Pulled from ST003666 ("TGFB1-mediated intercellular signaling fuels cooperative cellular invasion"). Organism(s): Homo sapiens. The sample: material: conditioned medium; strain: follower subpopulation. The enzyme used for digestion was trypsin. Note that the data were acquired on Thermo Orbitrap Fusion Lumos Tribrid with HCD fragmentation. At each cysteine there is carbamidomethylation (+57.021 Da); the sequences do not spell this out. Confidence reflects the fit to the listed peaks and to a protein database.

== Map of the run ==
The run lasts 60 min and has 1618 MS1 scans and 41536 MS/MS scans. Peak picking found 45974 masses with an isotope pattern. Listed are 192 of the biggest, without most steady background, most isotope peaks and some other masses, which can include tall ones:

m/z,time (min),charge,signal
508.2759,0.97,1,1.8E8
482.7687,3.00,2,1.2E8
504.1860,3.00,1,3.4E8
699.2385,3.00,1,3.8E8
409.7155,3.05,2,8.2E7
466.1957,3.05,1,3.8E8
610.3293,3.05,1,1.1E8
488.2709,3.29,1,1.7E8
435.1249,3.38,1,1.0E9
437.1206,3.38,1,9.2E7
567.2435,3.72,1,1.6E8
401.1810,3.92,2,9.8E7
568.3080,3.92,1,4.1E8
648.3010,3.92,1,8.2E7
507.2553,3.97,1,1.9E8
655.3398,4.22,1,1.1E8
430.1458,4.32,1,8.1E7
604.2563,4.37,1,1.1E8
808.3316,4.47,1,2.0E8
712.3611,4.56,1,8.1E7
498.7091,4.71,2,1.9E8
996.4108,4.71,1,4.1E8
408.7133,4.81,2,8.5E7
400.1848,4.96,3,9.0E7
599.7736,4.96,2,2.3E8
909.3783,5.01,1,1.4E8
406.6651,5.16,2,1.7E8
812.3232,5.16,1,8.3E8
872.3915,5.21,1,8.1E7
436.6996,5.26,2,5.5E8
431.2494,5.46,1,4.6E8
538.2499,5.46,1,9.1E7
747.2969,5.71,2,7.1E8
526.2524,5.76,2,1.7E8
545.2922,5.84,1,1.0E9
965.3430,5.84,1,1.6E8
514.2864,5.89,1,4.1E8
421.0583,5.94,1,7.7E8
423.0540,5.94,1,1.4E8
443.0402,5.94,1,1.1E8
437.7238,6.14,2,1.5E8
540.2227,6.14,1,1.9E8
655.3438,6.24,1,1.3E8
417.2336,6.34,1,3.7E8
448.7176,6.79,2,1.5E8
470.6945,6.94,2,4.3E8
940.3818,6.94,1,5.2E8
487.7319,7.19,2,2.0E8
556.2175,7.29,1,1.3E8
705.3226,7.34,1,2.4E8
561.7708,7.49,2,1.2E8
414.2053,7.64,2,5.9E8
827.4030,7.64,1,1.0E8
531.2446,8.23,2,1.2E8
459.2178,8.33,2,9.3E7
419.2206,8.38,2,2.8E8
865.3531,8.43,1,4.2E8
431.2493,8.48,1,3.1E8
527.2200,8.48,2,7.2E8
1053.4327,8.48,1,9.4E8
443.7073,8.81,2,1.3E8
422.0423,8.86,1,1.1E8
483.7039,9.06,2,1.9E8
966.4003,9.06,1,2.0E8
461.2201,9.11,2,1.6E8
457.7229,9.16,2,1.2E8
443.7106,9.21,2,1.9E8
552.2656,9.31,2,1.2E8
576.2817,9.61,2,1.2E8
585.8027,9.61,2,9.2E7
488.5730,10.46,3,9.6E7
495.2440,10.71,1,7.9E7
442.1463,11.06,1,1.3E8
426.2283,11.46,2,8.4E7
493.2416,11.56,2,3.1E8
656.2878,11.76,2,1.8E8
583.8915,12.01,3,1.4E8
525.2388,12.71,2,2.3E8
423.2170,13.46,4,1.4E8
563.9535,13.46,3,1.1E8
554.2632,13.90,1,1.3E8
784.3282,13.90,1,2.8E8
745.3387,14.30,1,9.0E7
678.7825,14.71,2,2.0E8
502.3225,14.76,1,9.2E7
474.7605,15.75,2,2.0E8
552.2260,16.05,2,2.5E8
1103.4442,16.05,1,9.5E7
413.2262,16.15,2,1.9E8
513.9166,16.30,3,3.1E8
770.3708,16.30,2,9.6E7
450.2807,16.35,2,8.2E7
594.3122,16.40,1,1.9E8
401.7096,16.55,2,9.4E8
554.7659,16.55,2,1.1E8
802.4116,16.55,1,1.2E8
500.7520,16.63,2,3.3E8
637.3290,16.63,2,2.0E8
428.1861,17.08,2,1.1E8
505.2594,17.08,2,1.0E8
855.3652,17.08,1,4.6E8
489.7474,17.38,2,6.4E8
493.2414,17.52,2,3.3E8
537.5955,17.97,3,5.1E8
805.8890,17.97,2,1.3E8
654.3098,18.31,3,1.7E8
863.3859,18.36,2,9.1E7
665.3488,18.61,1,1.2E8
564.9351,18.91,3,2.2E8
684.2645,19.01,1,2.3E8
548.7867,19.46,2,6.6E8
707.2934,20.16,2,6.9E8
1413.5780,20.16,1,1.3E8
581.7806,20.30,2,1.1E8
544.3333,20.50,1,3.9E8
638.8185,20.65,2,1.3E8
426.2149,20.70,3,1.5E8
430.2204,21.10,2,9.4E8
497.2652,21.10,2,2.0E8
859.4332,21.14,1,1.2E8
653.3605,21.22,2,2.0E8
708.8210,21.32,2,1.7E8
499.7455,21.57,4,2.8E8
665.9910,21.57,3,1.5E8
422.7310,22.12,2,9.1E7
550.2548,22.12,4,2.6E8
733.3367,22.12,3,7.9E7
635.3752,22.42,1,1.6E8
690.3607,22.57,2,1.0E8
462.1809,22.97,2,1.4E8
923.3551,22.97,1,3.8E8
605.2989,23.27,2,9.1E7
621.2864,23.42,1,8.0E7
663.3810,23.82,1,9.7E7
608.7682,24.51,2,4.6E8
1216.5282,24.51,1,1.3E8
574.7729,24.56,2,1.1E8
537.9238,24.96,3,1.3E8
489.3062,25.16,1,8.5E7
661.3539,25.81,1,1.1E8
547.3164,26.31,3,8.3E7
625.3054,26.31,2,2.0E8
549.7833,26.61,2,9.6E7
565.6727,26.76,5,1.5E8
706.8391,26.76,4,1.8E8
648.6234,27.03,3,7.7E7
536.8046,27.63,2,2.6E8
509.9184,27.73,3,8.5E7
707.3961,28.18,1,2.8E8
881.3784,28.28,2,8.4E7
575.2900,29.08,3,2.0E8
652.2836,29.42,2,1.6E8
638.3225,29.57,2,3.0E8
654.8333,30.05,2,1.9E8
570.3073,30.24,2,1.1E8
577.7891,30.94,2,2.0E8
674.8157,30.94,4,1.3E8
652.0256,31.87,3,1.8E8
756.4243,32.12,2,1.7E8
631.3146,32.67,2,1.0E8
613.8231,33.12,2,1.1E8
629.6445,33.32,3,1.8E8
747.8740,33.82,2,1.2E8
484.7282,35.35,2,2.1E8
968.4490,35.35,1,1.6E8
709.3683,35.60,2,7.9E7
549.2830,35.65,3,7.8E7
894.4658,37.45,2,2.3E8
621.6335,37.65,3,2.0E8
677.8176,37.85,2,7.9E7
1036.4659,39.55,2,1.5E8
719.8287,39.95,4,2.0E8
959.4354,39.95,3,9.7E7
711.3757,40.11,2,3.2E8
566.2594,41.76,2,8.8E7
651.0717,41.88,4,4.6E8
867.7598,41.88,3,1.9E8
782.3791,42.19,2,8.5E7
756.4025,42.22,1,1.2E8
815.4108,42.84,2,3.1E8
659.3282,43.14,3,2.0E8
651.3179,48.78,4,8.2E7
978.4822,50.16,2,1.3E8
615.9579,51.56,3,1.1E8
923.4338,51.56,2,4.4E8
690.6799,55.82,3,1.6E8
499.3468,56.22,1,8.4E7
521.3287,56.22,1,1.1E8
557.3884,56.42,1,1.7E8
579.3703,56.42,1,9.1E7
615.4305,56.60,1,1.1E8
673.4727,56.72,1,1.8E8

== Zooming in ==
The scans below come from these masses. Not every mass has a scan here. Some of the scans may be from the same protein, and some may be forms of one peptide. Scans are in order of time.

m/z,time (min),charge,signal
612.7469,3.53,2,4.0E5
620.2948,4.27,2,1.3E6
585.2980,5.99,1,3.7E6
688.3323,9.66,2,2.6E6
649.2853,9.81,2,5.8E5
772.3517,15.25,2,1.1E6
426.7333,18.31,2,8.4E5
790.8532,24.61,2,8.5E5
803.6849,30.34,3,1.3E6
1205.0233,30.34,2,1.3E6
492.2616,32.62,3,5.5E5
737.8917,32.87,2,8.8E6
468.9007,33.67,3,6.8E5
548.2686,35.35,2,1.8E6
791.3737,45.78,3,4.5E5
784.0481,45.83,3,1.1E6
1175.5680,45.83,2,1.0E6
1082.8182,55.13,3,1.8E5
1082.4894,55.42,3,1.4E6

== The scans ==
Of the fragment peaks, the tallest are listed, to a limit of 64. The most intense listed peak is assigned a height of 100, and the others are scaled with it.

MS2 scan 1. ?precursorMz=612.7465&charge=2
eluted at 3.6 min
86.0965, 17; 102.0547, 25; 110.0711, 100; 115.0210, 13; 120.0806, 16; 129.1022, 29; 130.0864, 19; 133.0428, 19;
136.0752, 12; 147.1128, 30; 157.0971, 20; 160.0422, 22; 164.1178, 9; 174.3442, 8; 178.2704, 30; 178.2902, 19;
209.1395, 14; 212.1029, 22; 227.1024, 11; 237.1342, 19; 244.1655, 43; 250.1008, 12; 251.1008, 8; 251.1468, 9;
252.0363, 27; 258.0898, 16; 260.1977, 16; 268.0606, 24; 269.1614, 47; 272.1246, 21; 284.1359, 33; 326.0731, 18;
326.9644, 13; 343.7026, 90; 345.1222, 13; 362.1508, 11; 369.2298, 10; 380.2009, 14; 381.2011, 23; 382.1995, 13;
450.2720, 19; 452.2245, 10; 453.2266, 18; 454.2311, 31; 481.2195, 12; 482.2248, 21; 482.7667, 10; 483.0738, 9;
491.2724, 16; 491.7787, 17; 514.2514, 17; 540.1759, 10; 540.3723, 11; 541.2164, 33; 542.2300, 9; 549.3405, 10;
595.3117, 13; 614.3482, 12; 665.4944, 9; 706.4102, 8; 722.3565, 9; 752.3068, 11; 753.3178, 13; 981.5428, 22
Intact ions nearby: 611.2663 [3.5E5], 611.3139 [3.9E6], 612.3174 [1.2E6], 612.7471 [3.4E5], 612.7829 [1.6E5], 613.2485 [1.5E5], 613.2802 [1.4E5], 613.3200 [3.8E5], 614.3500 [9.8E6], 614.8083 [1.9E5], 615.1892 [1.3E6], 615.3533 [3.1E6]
Peak identities: 110.0711 = Imm-H, 133.0428 = Imm-C(cam), 157.0971 = a2, 284.1359 = y3, 345.1222 = b3, 541.2164 = y5, 752.3068 = y7
Proposed peptide: SPCQPNPCHGA
Estimated confidence: low, 50%
Competing matches: anything else, low, 50%
From: Agrin (AGRN, O00468), if the peptide is right

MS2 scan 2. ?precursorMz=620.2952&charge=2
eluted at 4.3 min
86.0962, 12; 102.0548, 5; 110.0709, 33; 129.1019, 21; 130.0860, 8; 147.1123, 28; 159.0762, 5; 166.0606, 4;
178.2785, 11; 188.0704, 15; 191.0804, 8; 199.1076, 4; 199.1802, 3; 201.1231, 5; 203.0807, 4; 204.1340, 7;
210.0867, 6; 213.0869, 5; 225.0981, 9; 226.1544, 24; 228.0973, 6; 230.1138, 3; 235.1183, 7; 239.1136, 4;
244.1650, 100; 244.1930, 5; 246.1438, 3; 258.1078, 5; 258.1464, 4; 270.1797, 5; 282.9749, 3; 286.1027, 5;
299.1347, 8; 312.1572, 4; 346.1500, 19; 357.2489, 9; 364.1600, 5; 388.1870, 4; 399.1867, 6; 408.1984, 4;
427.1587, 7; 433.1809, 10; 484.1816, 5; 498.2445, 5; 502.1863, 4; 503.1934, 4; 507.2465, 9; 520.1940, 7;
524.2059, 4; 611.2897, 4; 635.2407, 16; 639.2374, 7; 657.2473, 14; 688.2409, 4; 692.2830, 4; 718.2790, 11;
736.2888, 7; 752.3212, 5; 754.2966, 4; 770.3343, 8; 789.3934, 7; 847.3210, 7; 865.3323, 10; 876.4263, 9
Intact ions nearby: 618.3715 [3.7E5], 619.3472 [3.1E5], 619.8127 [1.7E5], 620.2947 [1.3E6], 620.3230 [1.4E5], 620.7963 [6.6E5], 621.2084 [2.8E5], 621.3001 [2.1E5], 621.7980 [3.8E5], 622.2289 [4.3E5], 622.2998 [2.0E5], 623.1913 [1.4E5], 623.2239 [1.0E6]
Peak identities: 86.0962 = Imm-L/I, 102.0548 = a1, 110.0709 = Imm-H, 129.1019 = y1-H2O, 130.0860 = y1-NH3, 147.1123 = y1, 199.1076 = a2, 225.0981 = int(HS), 226.1544 = y2-H2O, 235.1183 = int(PH), 244.1650 = y2, 346.1500 = b3-H2O, 357.2489 = y3, 364.1600 = b3, 427.1587 = int(HSSD), 433.1809 = b4-H2O, 498.2445 = y9-H2O²⁺, 507.2465 = y9²⁺, 524.2059 = int(PHSSD), 611.2897 = precursor-H2O²⁺, 635.2407 = b6-H2O, 736.2888 = b7-H2O, 754.2966 = b7, 789.3934 = y7, 865.3323 = b8-H2O, 876.4263 = y8
Proposed peptide: EPHSSDTELPK
Estimated confidence: very high, 99%
Competing matches: none in contention
From: Heat shock 70 kDa protein 13 (HSPA13, P48723)

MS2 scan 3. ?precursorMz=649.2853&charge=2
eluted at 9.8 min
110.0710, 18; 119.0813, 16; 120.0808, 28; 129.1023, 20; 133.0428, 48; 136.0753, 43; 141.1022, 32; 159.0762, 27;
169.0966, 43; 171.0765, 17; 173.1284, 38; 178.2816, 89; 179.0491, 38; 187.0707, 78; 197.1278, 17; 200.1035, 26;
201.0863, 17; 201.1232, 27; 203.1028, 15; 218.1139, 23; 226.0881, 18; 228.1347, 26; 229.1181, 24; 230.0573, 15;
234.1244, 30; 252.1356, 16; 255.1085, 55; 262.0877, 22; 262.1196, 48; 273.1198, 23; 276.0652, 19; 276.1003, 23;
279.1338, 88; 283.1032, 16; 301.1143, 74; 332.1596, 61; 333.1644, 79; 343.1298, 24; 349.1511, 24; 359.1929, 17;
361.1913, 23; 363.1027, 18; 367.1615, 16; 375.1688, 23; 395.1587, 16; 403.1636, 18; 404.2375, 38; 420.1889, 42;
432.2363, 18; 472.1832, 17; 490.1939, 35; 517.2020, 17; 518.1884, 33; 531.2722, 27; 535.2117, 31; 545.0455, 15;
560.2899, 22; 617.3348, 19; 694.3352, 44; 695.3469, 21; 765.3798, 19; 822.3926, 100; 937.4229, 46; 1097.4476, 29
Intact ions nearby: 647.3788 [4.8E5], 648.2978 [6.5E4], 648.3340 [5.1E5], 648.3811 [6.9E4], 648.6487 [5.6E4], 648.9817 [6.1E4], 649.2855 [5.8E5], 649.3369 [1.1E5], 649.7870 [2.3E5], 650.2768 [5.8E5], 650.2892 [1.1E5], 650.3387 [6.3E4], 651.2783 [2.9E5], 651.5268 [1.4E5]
Peak identities: 133.0428 = Imm-C(cam), 136.0753 = Imm-Y, 173.1284 = a2, 179.0491 = y1, 201.1232 = b2, 333.1644 = a3, 375.1688 = y3, 531.2722 = y4, 694.3352 = y5, 765.3798 = y6, 822.3926 = y7, 937.4229 = y8, 1097.4476 = y9
Proposed peptide: VTCDGAYRPVC
Estimated confidence: very high, 99%
Competing matches: none in contention
From: Agrin (AGRN, O00468)

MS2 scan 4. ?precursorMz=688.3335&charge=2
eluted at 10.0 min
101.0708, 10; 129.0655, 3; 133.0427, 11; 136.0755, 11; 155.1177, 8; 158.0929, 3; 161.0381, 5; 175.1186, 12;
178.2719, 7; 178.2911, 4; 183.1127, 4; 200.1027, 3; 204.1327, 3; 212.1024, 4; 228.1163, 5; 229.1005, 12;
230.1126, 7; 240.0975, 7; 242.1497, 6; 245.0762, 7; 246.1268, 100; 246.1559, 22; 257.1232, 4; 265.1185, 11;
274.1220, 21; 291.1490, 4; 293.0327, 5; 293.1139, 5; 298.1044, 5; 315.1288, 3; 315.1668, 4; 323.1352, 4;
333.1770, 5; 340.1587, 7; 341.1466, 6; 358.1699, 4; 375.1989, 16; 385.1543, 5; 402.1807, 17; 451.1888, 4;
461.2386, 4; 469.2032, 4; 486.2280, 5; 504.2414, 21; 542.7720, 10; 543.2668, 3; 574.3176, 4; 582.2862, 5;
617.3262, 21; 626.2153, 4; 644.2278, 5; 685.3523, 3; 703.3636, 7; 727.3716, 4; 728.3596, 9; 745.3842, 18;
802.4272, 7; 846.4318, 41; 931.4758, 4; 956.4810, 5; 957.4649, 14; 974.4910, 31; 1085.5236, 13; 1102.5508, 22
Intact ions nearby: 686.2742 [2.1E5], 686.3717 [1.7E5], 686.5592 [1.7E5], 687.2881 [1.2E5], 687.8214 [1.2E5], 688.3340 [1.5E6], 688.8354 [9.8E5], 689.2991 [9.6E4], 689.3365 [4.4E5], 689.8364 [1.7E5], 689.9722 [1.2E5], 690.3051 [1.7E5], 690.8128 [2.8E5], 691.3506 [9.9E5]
Peak identities: 101.0708 = Imm-Q, 133.0427 = a1, 158.0929 = y1-NH3, 175.1186 = y1, 212.1024 = int(QT-H2O), 230.1126 = int(QT), 242.1497 = int(LQ), 246.1268 = a2, 246.1559 = y2, 257.1232 = int(QQ), 274.1220 = b2, 358.1699 = y3-NH3, 375.1989 = y3, 385.1543 = b3-NH3, 402.1807 = b3, 486.2280 = y4-H2O, 504.2414 = y4, 542.7720 = y9-H2O²⁺, 543.2668 = y9-NH3²⁺, 617.3262 = y5, 727.3716 = y6-H2O, 728.3596 = y6-NH3, 745.3842 = y6, 846.4318 = y7, 956.4810 = y8-H2O, 957.4649 = y8-NH3, 974.4910 = y8, 1085.5236 = y9-NH3, 1102.5508 = y9
Proposed peptide: CLQQTQIEEAR
Estimated confidence: very high, 99%
Competing matches: none in contention
From: Agrin (AGRN, O00468)

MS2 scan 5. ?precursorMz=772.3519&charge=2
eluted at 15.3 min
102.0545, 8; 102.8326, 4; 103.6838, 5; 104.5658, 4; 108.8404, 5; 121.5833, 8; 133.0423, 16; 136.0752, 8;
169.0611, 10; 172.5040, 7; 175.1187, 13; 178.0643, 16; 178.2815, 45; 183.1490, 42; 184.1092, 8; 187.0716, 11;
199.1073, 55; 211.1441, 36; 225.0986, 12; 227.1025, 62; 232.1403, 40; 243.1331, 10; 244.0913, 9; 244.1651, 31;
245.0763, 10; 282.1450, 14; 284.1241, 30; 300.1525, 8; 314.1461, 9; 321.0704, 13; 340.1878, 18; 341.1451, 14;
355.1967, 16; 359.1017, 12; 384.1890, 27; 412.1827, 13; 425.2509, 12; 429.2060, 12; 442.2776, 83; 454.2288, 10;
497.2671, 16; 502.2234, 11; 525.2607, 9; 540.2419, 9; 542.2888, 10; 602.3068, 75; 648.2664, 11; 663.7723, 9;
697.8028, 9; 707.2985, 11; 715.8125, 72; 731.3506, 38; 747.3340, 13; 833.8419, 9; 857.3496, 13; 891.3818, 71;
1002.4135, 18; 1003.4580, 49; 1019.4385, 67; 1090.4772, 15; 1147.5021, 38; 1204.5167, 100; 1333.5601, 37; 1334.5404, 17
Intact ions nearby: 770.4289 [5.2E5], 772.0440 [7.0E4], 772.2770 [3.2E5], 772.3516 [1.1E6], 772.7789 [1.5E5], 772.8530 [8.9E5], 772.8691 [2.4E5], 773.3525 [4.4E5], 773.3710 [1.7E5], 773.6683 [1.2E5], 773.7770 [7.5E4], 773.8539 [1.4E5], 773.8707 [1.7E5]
Peak identities: 102.0545 = Imm-E, 133.0423 = Imm-C(cam), 169.0611 = int(EG-H2O), 175.1187 = y1, 183.1490 = a2, 187.0716 = int(EG), 199.1073 = int(PE-CO), 211.1441 = b2, 227.1025 = int(PE), 232.1403 = y2, 244.0913 = int(EGG), 284.1241 = int(PEG), 314.1461 = int(GGAQ), 340.1878 = b3, 341.1451 = int(PEGG), 412.1827 = int(PEGGA), 425.2509 = y4-NH3, 442.2776 = y4, 454.2288 = b5, 540.2419 = int(PEGGAQ), 602.3068 = y5, 707.2985 = y13-NH3²⁺, 715.8125 = y13²⁺, 731.3506 = y6, 891.3818 = y7, 1002.4135 = y8-NH3, 1019.4385 = y8, 1090.4772 = y9, 1147.5021 = y10, 1204.5167 = y11, 1333.5601 = y12
Proposed peptide: LPEGGAQCECPLGR
Estimated confidence: very high, 99%
Competing matches: none in contention
From: Agrin (AGRN, O00468)

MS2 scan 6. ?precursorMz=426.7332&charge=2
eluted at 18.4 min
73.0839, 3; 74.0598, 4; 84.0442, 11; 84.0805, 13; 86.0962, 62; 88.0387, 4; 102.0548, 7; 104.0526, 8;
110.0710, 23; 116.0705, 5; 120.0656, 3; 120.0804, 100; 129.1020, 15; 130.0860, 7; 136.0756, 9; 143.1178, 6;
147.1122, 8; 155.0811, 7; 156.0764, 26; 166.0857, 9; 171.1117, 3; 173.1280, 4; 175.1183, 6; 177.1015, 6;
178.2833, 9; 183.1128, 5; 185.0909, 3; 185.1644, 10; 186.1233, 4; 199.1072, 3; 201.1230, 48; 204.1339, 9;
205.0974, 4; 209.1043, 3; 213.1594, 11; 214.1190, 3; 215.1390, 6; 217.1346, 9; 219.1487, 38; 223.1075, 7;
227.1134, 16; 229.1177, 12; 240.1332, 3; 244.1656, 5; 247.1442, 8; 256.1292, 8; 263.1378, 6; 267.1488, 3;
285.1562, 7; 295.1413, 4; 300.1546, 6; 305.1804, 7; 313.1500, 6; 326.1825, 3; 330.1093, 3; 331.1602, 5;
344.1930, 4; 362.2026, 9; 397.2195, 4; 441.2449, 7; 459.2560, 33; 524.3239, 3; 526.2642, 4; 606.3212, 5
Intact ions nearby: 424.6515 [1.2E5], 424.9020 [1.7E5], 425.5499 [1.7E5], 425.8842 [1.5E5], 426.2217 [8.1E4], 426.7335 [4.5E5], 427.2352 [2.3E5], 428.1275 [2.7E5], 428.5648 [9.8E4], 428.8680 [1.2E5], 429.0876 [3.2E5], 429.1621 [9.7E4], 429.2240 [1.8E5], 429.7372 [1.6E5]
Peak identities: 74.0598 = Imm-T, 84.0805 = Imm-K-NH3, 120.0804 = Imm-F, 129.1020 = y1-H2O, 130.0860 = y1-NH3, 147.1122 = y1, 186.1233 = y2-H2O, 204.1339 = y2, 219.1487 = a2, 247.1442 = b2, 256.1292 = int(PGT), 305.1804 = y3, 313.1500 = int(PGTG), 344.1930 = y4-H2O, 362.2026 = y4, 441.2449 = y5-H2O, 459.2560 = y5, 606.3212 = y6
Proposed peptide: VFFPGTGK
Estimated confidence: very high, 99%
Competing matches: none in contention
From: Heat shock 70 kDa protein 13 (HSPA13, P48723)

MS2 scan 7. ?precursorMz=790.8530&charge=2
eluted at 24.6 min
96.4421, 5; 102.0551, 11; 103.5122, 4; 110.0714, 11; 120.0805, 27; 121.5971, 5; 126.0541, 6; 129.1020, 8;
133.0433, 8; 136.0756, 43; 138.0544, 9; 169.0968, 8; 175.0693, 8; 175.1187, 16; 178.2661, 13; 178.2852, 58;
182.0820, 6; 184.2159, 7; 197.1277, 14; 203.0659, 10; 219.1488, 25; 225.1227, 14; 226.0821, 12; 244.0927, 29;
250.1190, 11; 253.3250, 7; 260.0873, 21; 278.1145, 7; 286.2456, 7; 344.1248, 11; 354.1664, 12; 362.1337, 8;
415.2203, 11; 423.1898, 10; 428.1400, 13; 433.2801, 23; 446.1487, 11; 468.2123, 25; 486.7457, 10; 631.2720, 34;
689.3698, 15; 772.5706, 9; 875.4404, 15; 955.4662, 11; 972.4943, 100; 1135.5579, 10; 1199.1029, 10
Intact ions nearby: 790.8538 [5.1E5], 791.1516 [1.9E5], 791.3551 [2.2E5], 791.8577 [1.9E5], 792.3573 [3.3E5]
Peak identities: 102.0551 = Imm-E, 133.0433 = Imm-C(cam), 136.0756 = Imm-Y, 175.0693 = a2, 175.1187 = y1, 203.0659 = b2, 244.0927 = int(DGA), 260.0873 = b3, 428.1400 = b5-H2O, 446.1487 = b5, 486.7457 = y8²⁺, 689.3698 = y5, 875.4404 = y7, 955.4662 = y8-NH3, 972.4943 = y8, 1135.5579 = y9
Proposed peptide: SDGADYPGECQLLR
Estimated confidence: very high, 99%
Competing matches: none in contention
From: Agrin (AGRN, O00468)

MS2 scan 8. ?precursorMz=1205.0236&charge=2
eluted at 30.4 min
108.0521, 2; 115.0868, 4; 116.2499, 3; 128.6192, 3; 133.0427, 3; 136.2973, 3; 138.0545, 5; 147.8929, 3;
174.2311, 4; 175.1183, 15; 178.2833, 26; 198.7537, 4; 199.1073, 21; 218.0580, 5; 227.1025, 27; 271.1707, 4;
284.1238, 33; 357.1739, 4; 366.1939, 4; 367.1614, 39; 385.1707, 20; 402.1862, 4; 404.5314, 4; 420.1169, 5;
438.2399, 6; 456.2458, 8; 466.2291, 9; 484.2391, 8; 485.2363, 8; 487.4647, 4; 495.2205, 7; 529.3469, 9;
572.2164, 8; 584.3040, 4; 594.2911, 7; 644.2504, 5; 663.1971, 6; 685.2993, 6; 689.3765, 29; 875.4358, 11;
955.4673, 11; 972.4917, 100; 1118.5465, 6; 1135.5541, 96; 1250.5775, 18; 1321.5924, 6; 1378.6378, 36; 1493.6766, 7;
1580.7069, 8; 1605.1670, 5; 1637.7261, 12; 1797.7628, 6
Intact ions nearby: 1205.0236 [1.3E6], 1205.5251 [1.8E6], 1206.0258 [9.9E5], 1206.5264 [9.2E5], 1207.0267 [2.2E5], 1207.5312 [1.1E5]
Compared with scan 7, this peptide measures about 828.34 Da heavier. Recurring here: that scan's y1, y5, y7, y8 and y9.
Peak identities: 133.0427 = Imm-C(cam), 175.1183 = y1, 199.1073 = int(PE-CO), 218.0580 = int(CG), 227.1025 = int(PE), 284.1238 = int(PEG), 385.1707 = int(PEGT), 420.1169 = int(CGSD), 484.2391 = int(PEGTV), 495.2205 = b6-H2O, 529.3469 = y4, 572.2164 = int(PGECQ), 594.2911 = b7-H2O, 685.2993 = int(PGECQL), 689.3765 = y5, 875.4358 = y7, 955.4673 = y8-NH3, 972.4917 = y8, 1118.5465 = y9-NH3, 1135.5541 = y9, 1250.5775 = y10, 1378.6378 = y12, 1493.6766 = y13, 1580.7069 = y14, 1637.7261 = y15, 1797.7628 = y16
Proposed peptide: GAPEGTVCGSDGADYPGECQLLR
Estimated confidence: very high, 99%
Competing matches: none in contention
From: Agrin (AGRN, O00468)

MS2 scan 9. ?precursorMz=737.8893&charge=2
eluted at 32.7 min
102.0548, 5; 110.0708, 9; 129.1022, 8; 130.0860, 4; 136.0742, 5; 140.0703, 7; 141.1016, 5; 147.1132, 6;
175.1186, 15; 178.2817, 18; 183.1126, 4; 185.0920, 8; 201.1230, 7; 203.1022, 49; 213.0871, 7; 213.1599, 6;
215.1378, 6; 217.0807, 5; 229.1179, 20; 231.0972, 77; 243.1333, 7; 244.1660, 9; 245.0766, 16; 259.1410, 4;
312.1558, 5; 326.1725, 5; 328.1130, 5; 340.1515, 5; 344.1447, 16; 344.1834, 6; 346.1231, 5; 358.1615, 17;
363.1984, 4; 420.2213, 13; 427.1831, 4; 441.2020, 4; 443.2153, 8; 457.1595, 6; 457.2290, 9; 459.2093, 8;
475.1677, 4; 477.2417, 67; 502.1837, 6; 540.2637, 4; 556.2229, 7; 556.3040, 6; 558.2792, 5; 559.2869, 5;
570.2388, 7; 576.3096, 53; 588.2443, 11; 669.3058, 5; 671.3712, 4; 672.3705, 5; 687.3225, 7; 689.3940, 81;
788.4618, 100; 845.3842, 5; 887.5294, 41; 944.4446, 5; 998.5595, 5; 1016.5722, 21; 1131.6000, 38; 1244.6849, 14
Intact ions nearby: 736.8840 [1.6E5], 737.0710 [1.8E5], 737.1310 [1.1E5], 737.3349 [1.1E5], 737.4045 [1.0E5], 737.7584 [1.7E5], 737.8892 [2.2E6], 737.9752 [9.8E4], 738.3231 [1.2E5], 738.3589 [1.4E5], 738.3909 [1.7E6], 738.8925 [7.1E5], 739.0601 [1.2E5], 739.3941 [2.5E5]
Peak identities: 102.0548 = Imm-E, 175.1186 = y1, 201.1230 = int(ID-CO), 203.1022 = a2, 213.0871 = b2-H2O, 213.1599 = int(VL), 215.1378 = int(EI-CO), 217.0807 = int(DE-CO), 229.1179 = int(ID), 231.0972 = b2, 243.1333 = int(EI), 245.0766 = int(DE), 259.1410 = y2-NH3, 326.1725 = b3-H2O, 340.1515 = int(EID-H2O), 344.1447 = int(DEV), 344.1834 = b3, 358.1615 = int(EID), 363.1984 = y3, 420.2213 = y4, 441.2020 = b4-H2O, 443.2153 = int(DEVV), 457.2290 = int(IDEV), 459.2093 = b4, 477.2417 = y5, 559.2869 = y6-NH3, 570.2388 = b5-H2O, 576.3096 = y6, 669.3058 = b6-H2O, 672.3705 = y7-NH3, 687.3225 = b6, 689.3940 = y7, 788.4618 = y8, 887.5294 = y9, 1016.5722 = y10, 1131.6000 = y11, 1244.6849 = y12
Proposed peptide: TEIDEVVLVGGSTR
Estimated confidence: very high, 99%
Competing matches: none in contention
From: Heat shock 70 kDa protein 13 (HSPA13, P48723)

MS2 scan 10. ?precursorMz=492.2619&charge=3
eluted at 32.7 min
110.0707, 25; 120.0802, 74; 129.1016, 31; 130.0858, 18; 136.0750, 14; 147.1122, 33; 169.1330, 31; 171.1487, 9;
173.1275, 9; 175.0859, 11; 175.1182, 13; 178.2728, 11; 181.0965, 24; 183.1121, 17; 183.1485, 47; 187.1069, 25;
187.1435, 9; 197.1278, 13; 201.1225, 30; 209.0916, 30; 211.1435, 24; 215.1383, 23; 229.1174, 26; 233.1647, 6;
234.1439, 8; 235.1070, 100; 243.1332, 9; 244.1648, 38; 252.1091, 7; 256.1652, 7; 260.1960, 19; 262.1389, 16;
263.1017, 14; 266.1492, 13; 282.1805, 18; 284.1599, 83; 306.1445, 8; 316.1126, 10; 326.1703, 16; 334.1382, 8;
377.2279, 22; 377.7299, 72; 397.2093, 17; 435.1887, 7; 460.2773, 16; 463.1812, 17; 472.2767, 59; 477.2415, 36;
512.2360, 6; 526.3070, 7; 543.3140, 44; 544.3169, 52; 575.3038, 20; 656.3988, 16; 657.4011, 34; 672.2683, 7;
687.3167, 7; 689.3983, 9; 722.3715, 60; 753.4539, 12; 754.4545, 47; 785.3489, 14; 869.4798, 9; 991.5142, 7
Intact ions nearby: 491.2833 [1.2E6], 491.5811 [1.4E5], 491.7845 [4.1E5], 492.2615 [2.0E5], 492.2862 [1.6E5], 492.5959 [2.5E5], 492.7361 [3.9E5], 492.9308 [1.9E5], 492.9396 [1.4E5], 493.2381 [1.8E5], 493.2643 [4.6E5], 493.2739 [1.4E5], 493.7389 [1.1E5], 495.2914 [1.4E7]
Same neutral mass as scan 9, at another charge and at about the same time. Recurring here: that scan's b6, y1, y5 and y7.
Peak identities: 175.1182 = y1, 326.1703 = b3-H2O, 477.2415 = y5, 687.3167 = b6, 689.3983 = y7
Proposed peptide: TEIDEVVLVGGSTR
Estimated confidence: high, 85%
Competing matches: anything else, very low, 15%
From: Heat shock 70 kDa protein 13 (HSPA13, P48723)

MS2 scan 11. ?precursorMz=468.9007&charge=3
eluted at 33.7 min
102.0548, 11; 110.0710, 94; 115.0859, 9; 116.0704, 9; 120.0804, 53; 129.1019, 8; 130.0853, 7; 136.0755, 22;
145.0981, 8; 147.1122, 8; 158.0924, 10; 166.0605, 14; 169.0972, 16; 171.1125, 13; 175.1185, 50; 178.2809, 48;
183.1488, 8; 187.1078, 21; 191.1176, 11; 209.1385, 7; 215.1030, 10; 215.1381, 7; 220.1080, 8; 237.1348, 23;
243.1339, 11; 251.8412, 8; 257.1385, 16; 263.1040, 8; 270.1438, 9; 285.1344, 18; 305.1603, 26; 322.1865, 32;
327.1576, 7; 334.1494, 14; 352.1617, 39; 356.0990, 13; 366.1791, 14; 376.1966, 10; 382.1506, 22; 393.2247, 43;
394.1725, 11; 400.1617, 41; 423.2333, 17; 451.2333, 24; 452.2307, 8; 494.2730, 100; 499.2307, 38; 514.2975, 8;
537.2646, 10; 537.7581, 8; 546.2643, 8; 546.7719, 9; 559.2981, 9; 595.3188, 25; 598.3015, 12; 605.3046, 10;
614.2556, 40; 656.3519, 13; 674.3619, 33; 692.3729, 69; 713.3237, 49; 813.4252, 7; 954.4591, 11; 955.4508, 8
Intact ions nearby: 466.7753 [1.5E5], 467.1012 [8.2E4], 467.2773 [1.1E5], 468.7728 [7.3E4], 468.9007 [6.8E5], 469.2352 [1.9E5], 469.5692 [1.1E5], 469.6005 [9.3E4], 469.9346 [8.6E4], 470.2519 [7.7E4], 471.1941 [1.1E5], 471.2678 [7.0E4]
Peak identities: 110.0710 = Imm-H, 120.0804 = Imm-F, 158.0924 = y1-NH3, 175.1185 = y1, 187.1078 = a2, 209.1385 = int(VH-CO), 215.1030 = b2, 237.1348 = int(VH), 257.1385 = int(HF-CO), 263.1040 = int(FD), 285.1344 = int(HF), 305.1603 = y2-NH3, 322.1865 = y2, 352.1617 = int(DVH), 376.1966 = y3-NH3, 393.2247 = y3, 400.1617 = int(HFD), 423.2333 = a4, 451.2333 = b4, 494.2730 = y4, 499.2307 = int(DVHF), 537.2646 = y9-H2O²⁺, 537.7581 = y9-NH3²⁺, 546.2643 = y9²⁺, 595.3188 = y5, 598.3015 = b5, 674.3619 = y6-H2O, 692.3729 = y6, 713.3237 = b6, 954.4591 = y8
Proposed peptide: VDVHFDPTTAFR
Estimated confidence: very high, 99%
Competing matches: none in contention
From: Agrin (AGRN, O00468)

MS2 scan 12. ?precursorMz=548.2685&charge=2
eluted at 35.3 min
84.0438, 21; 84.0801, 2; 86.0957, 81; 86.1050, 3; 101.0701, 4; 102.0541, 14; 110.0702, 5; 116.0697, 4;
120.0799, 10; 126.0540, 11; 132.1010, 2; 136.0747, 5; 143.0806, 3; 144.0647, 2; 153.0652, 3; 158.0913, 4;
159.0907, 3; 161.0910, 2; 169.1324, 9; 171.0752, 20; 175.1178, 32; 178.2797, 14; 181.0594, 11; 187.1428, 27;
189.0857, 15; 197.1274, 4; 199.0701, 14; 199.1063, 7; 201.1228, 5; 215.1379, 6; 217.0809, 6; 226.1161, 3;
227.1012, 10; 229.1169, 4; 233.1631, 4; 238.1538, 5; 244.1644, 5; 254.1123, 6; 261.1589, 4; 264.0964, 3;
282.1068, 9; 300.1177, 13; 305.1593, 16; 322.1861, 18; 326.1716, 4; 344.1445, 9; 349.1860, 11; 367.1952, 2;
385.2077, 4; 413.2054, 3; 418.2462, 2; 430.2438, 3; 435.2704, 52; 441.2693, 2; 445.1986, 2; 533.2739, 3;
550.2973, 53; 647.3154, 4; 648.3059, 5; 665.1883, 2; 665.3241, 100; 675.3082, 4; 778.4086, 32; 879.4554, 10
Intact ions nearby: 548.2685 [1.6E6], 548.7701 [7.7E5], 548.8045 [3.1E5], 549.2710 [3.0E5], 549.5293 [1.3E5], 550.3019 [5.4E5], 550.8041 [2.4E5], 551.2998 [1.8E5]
Peak identities: 84.0438 = Imm-E-H2O, 86.0957 = Imm-L/I, 102.0541 = a1, 120.0799 = Imm-F, 158.0913 = y1-NH3, 175.1178 = y1, 187.1428 = int(TL-CO), 189.0857 = a2, 197.1274 = int(TL-H2O), 199.0701 = b2-H2O, 201.1228 = int(LD-CO), 215.1379 = int(TL), 217.0809 = b2, 229.1169 = int(LD), 233.1631 = int(LF-CO), 261.1589 = int(LF), 300.1177 = b3-H2O, 305.1593 = y2-NH3, 322.1861 = y2, 344.1445 = int(LDD), 413.2054 = b4-H2O, 418.2462 = y3-NH3, 435.2704 = y3, 533.2739 = y4-NH3, 550.2973 = y4, 647.3154 = y5-H2O, 665.3241 = y5, 778.4086 = y6, 879.4554 = y7
Proposed peptide: ESTLDDLFR
Estimated confidence: very high, 99%
Competing matches: none in contention
From: Agrin (AGRN, O00468)

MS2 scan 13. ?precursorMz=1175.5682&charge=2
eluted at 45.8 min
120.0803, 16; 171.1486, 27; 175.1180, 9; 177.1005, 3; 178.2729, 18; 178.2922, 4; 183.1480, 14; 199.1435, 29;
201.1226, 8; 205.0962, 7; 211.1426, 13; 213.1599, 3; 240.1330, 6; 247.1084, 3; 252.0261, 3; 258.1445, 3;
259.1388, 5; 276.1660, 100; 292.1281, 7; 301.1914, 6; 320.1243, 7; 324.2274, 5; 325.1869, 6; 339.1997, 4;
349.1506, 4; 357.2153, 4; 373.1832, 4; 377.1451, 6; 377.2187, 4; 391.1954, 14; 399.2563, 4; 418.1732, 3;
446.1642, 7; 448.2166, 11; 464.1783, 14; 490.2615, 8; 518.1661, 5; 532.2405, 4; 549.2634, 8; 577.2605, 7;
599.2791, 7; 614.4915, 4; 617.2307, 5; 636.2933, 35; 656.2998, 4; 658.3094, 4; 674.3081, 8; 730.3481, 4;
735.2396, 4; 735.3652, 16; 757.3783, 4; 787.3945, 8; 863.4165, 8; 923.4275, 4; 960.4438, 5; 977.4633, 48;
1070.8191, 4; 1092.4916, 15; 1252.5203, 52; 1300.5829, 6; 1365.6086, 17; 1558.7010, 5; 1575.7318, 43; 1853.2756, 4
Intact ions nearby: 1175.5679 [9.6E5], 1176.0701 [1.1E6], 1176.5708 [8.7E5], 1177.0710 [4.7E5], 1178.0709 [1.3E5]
Peak identities: 120.0803 = Imm-F, 171.1486 = a2, 175.1180 = y1, 177.1005 = int(GF-CO), 183.1480 = int(PL-CO), 199.1435 = b2, 201.1226 = int(IS), 205.0962 = int(GF), 211.1426 = int(PL), 213.1599 = int(VI), 240.1330 = int(ISG-H2O), 258.1445 = int(ISG), 259.1388 = y2-NH3, 276.1660 = y2, 292.1281 = int(SGF), 320.1243 = int(FGD), 324.2274 = int(PLI), 349.1506 = int(SGFG), 357.2153 = int(VISG), 373.1832 = y3-H2O, 377.1451 = int(GFGD), 391.1954 = y3, 399.2563 = b4, 448.2166 = y4, 518.1661 = int(CDNQ), 532.2405 = y5-NH3, 549.2634 = y5, 636.2933 = y6, 674.3081 = y12-H2O²⁺, 735.3652 = y7, 757.3783 = b8-H2O, 863.4165 = y8, 960.4438 = y9-NH3, 977.4633 = y9, 1092.4916 = y10, 1252.5203 = y11, 1365.6086 = y12, 1558.7010 = y14-NH3, 1575.7318 = y14
Proposed peptide: VVISGFGDPLICDNQVSTGDTR
Estimated confidence: very high, 99%
Competing matches: none in contention
From: Agrin (AGRN, O00468)

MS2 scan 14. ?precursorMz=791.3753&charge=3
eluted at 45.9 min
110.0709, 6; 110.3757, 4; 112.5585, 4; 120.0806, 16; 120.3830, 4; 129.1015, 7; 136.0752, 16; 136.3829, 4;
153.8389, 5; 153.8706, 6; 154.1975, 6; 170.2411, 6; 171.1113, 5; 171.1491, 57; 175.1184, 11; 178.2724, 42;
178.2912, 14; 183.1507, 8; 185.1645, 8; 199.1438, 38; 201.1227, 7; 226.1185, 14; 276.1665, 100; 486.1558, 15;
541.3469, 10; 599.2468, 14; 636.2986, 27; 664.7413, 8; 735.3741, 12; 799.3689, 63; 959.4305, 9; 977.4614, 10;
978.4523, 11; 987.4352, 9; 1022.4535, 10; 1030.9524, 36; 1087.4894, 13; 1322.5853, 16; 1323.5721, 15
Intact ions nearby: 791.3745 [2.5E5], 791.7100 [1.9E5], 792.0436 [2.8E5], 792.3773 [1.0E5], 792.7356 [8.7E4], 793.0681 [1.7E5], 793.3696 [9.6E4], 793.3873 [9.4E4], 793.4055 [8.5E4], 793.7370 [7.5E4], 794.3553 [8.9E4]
Peak identities: 120.0806 = Imm-F, 171.1491 = a2, 175.1184 = y1, 199.1438 = b2, 201.1227 = int(IS), 276.1665 = y2, 636.2986 = y6, 735.3741 = y7, 799.3689 = y14²⁺, 977.4614 = y9, 987.4352 = y18²⁺, 1022.4535 = y19-NH3²⁺, 1030.9524 = y19²⁺, 1087.4894 = y20²⁺
Proposed peptide: VVISGFGDPLICDNQVSTGDTR plus a sodium ion in place of a proton (+21.982 Da), site not determined
Estimated confidence: low, 40%
Competing matches: anything else, low, 60%
From: Agrin (AGRN, O00468), if the peptide is right

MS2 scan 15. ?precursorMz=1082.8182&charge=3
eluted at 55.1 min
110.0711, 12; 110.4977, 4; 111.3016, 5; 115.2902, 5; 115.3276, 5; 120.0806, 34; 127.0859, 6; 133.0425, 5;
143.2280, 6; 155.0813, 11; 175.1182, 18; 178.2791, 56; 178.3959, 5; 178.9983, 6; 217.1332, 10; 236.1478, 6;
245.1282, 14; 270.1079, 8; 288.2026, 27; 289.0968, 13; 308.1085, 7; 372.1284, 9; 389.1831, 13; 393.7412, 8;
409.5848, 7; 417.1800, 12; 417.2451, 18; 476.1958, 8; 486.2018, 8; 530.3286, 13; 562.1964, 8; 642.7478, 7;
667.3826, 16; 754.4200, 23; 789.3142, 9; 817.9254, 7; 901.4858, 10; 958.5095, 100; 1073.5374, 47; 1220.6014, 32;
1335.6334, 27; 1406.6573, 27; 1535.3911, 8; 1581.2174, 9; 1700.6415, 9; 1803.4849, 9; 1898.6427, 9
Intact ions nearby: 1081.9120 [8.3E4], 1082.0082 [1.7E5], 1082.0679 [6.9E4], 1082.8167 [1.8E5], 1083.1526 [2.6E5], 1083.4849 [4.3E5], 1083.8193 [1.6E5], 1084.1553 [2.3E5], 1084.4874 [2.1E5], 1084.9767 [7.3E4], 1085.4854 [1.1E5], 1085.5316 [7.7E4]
Peak identities: 110.0711 = Imm-H, 120.0806 = Imm-F, 127.0859 = int(GP-CO), 133.0425 = Imm-C(cam), 155.0813 = int(GP), 175.1182 = y1, 217.1332 = int(PF-CO), 245.1282 = int(PF), 270.1079 = b3-H2O, 288.2026 = y2, 289.0968 = int(CQ), 308.1085 = int(FC), 389.1831 = int(SGPF), 417.1800 = b4-H2O, 417.2451 = y3, 530.3286 = y4, 667.3826 = y5, 754.4200 = y6, 901.4858 = y7, 958.5095 = y8, 1073.5374 = y9, 1220.6014 = y10, 1335.6334 = y11, 1406.6573 = y12
Proposed peptide: EGTFCQTASGQDGSGPFLADFN[Deamidated]GFSHLELR
Estimated confidence: high, 90%
Competing matches: none in contention
From: Agrin (AGRN, O00468)

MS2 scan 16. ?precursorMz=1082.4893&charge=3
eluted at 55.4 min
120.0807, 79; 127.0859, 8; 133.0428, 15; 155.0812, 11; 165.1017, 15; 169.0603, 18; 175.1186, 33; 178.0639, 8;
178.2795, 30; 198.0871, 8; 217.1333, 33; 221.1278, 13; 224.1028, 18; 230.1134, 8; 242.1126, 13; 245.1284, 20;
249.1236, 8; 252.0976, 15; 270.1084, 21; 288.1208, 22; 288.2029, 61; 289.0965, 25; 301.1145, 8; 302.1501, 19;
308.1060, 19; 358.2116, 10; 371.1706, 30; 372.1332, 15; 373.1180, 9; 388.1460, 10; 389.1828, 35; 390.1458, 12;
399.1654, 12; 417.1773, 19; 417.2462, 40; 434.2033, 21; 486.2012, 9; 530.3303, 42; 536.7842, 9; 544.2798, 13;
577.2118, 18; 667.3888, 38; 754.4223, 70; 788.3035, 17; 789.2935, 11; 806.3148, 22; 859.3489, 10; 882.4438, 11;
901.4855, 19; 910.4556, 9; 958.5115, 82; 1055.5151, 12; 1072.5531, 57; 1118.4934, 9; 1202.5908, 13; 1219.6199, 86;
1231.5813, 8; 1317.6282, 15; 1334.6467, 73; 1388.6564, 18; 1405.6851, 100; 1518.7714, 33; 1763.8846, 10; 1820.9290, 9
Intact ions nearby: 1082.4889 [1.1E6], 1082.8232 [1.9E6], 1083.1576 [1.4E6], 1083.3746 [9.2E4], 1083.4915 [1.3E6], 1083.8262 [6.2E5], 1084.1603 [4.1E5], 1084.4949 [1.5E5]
Against scan 15, this peptide measures about 0.99 Da lighter. The peaks in common include that scan's y1, y2, y3, y4, y5, y6, y7 and y8. Moved by the same mass: that scan's y9 to 1072.5531, y10 to 1219.6199, y11 to 1334.6467, y12 to 1405.6851.
Peak identities: 120.0807 = Imm-F, 127.0859 = int(GP-CO), 133.0428 = Imm-C(cam), 155.0812 = int(GP), 169.0603 = b2-H2O, 175.1186 = y1, 217.1333 = int(PF-CO), 221.1278 = int(TF-CO), 224.1028 = int(SGP-H2O), 230.1134 = int(QT), 242.1126 = int(SGP), 245.1284 = int(PF), 249.1236 = int(TF), 270.1084 = b3-H2O, 288.1208 = b3, 288.2029 = y2, 289.0965 = int(CQ), 301.1145 = int(GQD), 302.1501 = int(GPF), 308.1060 = int(FC), 358.2116 = int(PFL), 372.1332 = int(CQT-H2O), 388.1460 = int(SGQD), 389.1828 = int(SGPF), 390.1458 = int(CQT), 417.1773 = b4-H2O, 417.2462 = y3, 530.3303 = y4, 536.7842 = y9²⁺, 544.2798 = int(PFLAD), 577.2118 = b5-H2O, 667.3888 = y5, 754.4223 = y6, 806.3148 = b7-H2O, 901.4855 = y7, 910.4556 = y16²⁺, 958.5115 = y8, 1072.5531 = y9, 1202.5908 = y10-NH3, 1219.6199 = y10, 1317.6282 = y11-NH3, 1334.6467 = y11, 1388.6564 = y12-NH3, 1405.6851 = y12, 1518.7714 = y13
Proposed peptide: EGTFCQTASGQDGSGPFLADFNGFSHLELR
Estimated confidence: very high, 99%
Competing matches: none in contention
From: Agrin (AGRN, O00468)

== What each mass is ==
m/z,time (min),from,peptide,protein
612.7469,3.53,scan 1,SPCQPNPCHGA (uncertain),"AGRN, if the peptide is right"
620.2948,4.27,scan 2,EPHSSDTELPK,HSPA13
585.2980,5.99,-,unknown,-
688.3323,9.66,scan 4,CLQQTQIEEAR,AGRN
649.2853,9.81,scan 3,VTCDGAYRPVC,AGRN
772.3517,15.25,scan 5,LPEGGAQCECPLGR,AGRN
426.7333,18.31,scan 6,VFFPGTGK,HSPA13
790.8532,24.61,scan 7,SDGADYPGECQLLR,AGRN
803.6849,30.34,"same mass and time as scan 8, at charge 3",GAPEGTVCGSDGADYPGECQLLR,AGRN
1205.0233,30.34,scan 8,GAPEGTVCGSDGADYPGECQLLR,AGRN
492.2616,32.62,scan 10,TEIDEVVLVGGSTR,HSPA13
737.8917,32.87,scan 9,TEIDEVVLVGGSTR,HSPA13
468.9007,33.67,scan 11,VDVHFDPTTAFR,AGRN
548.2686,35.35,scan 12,ESTLDDLFR,AGRN
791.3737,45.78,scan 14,"VVISGFGDPLICDNQVSTGDTR and a sodium ion in place of a proton (+21.982 Da), position not fixed by the fragments (only a guess)","AGRN, if the peptide is right"
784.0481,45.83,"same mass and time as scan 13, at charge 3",VVISGFGDPLICDNQVSTGDTR,AGRN
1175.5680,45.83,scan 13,VVISGFGDPLICDNQVSTGDTR,AGRN
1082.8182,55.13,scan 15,EGTFCQTASGQDGSGPFLADFN[Deamidated]GFSHLELR,AGRN
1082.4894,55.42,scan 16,EGTFCQTASGQDGSGPFLADFNGFSHLELR,AGRN

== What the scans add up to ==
- Scans 2, 6, 9 and 10: 3 peptides of Heat shock 70 kDa protein 13 (HSPA13, P48723). These scans cover residues 47-54, 320-330 and 397-410 of its 471 residues.
- Scans 3, 4, 5, 7, 8, 11, 12, 13, 15 and 16: 9 peptides of Agrin (AGRN, O00468). These scans cover residues 92-113, 278-300, 419-429, 650-660, 1170-1178, 1204-1215 and 1606-1649 of its 2068 residues. Scans 1 and 14 may belong here too.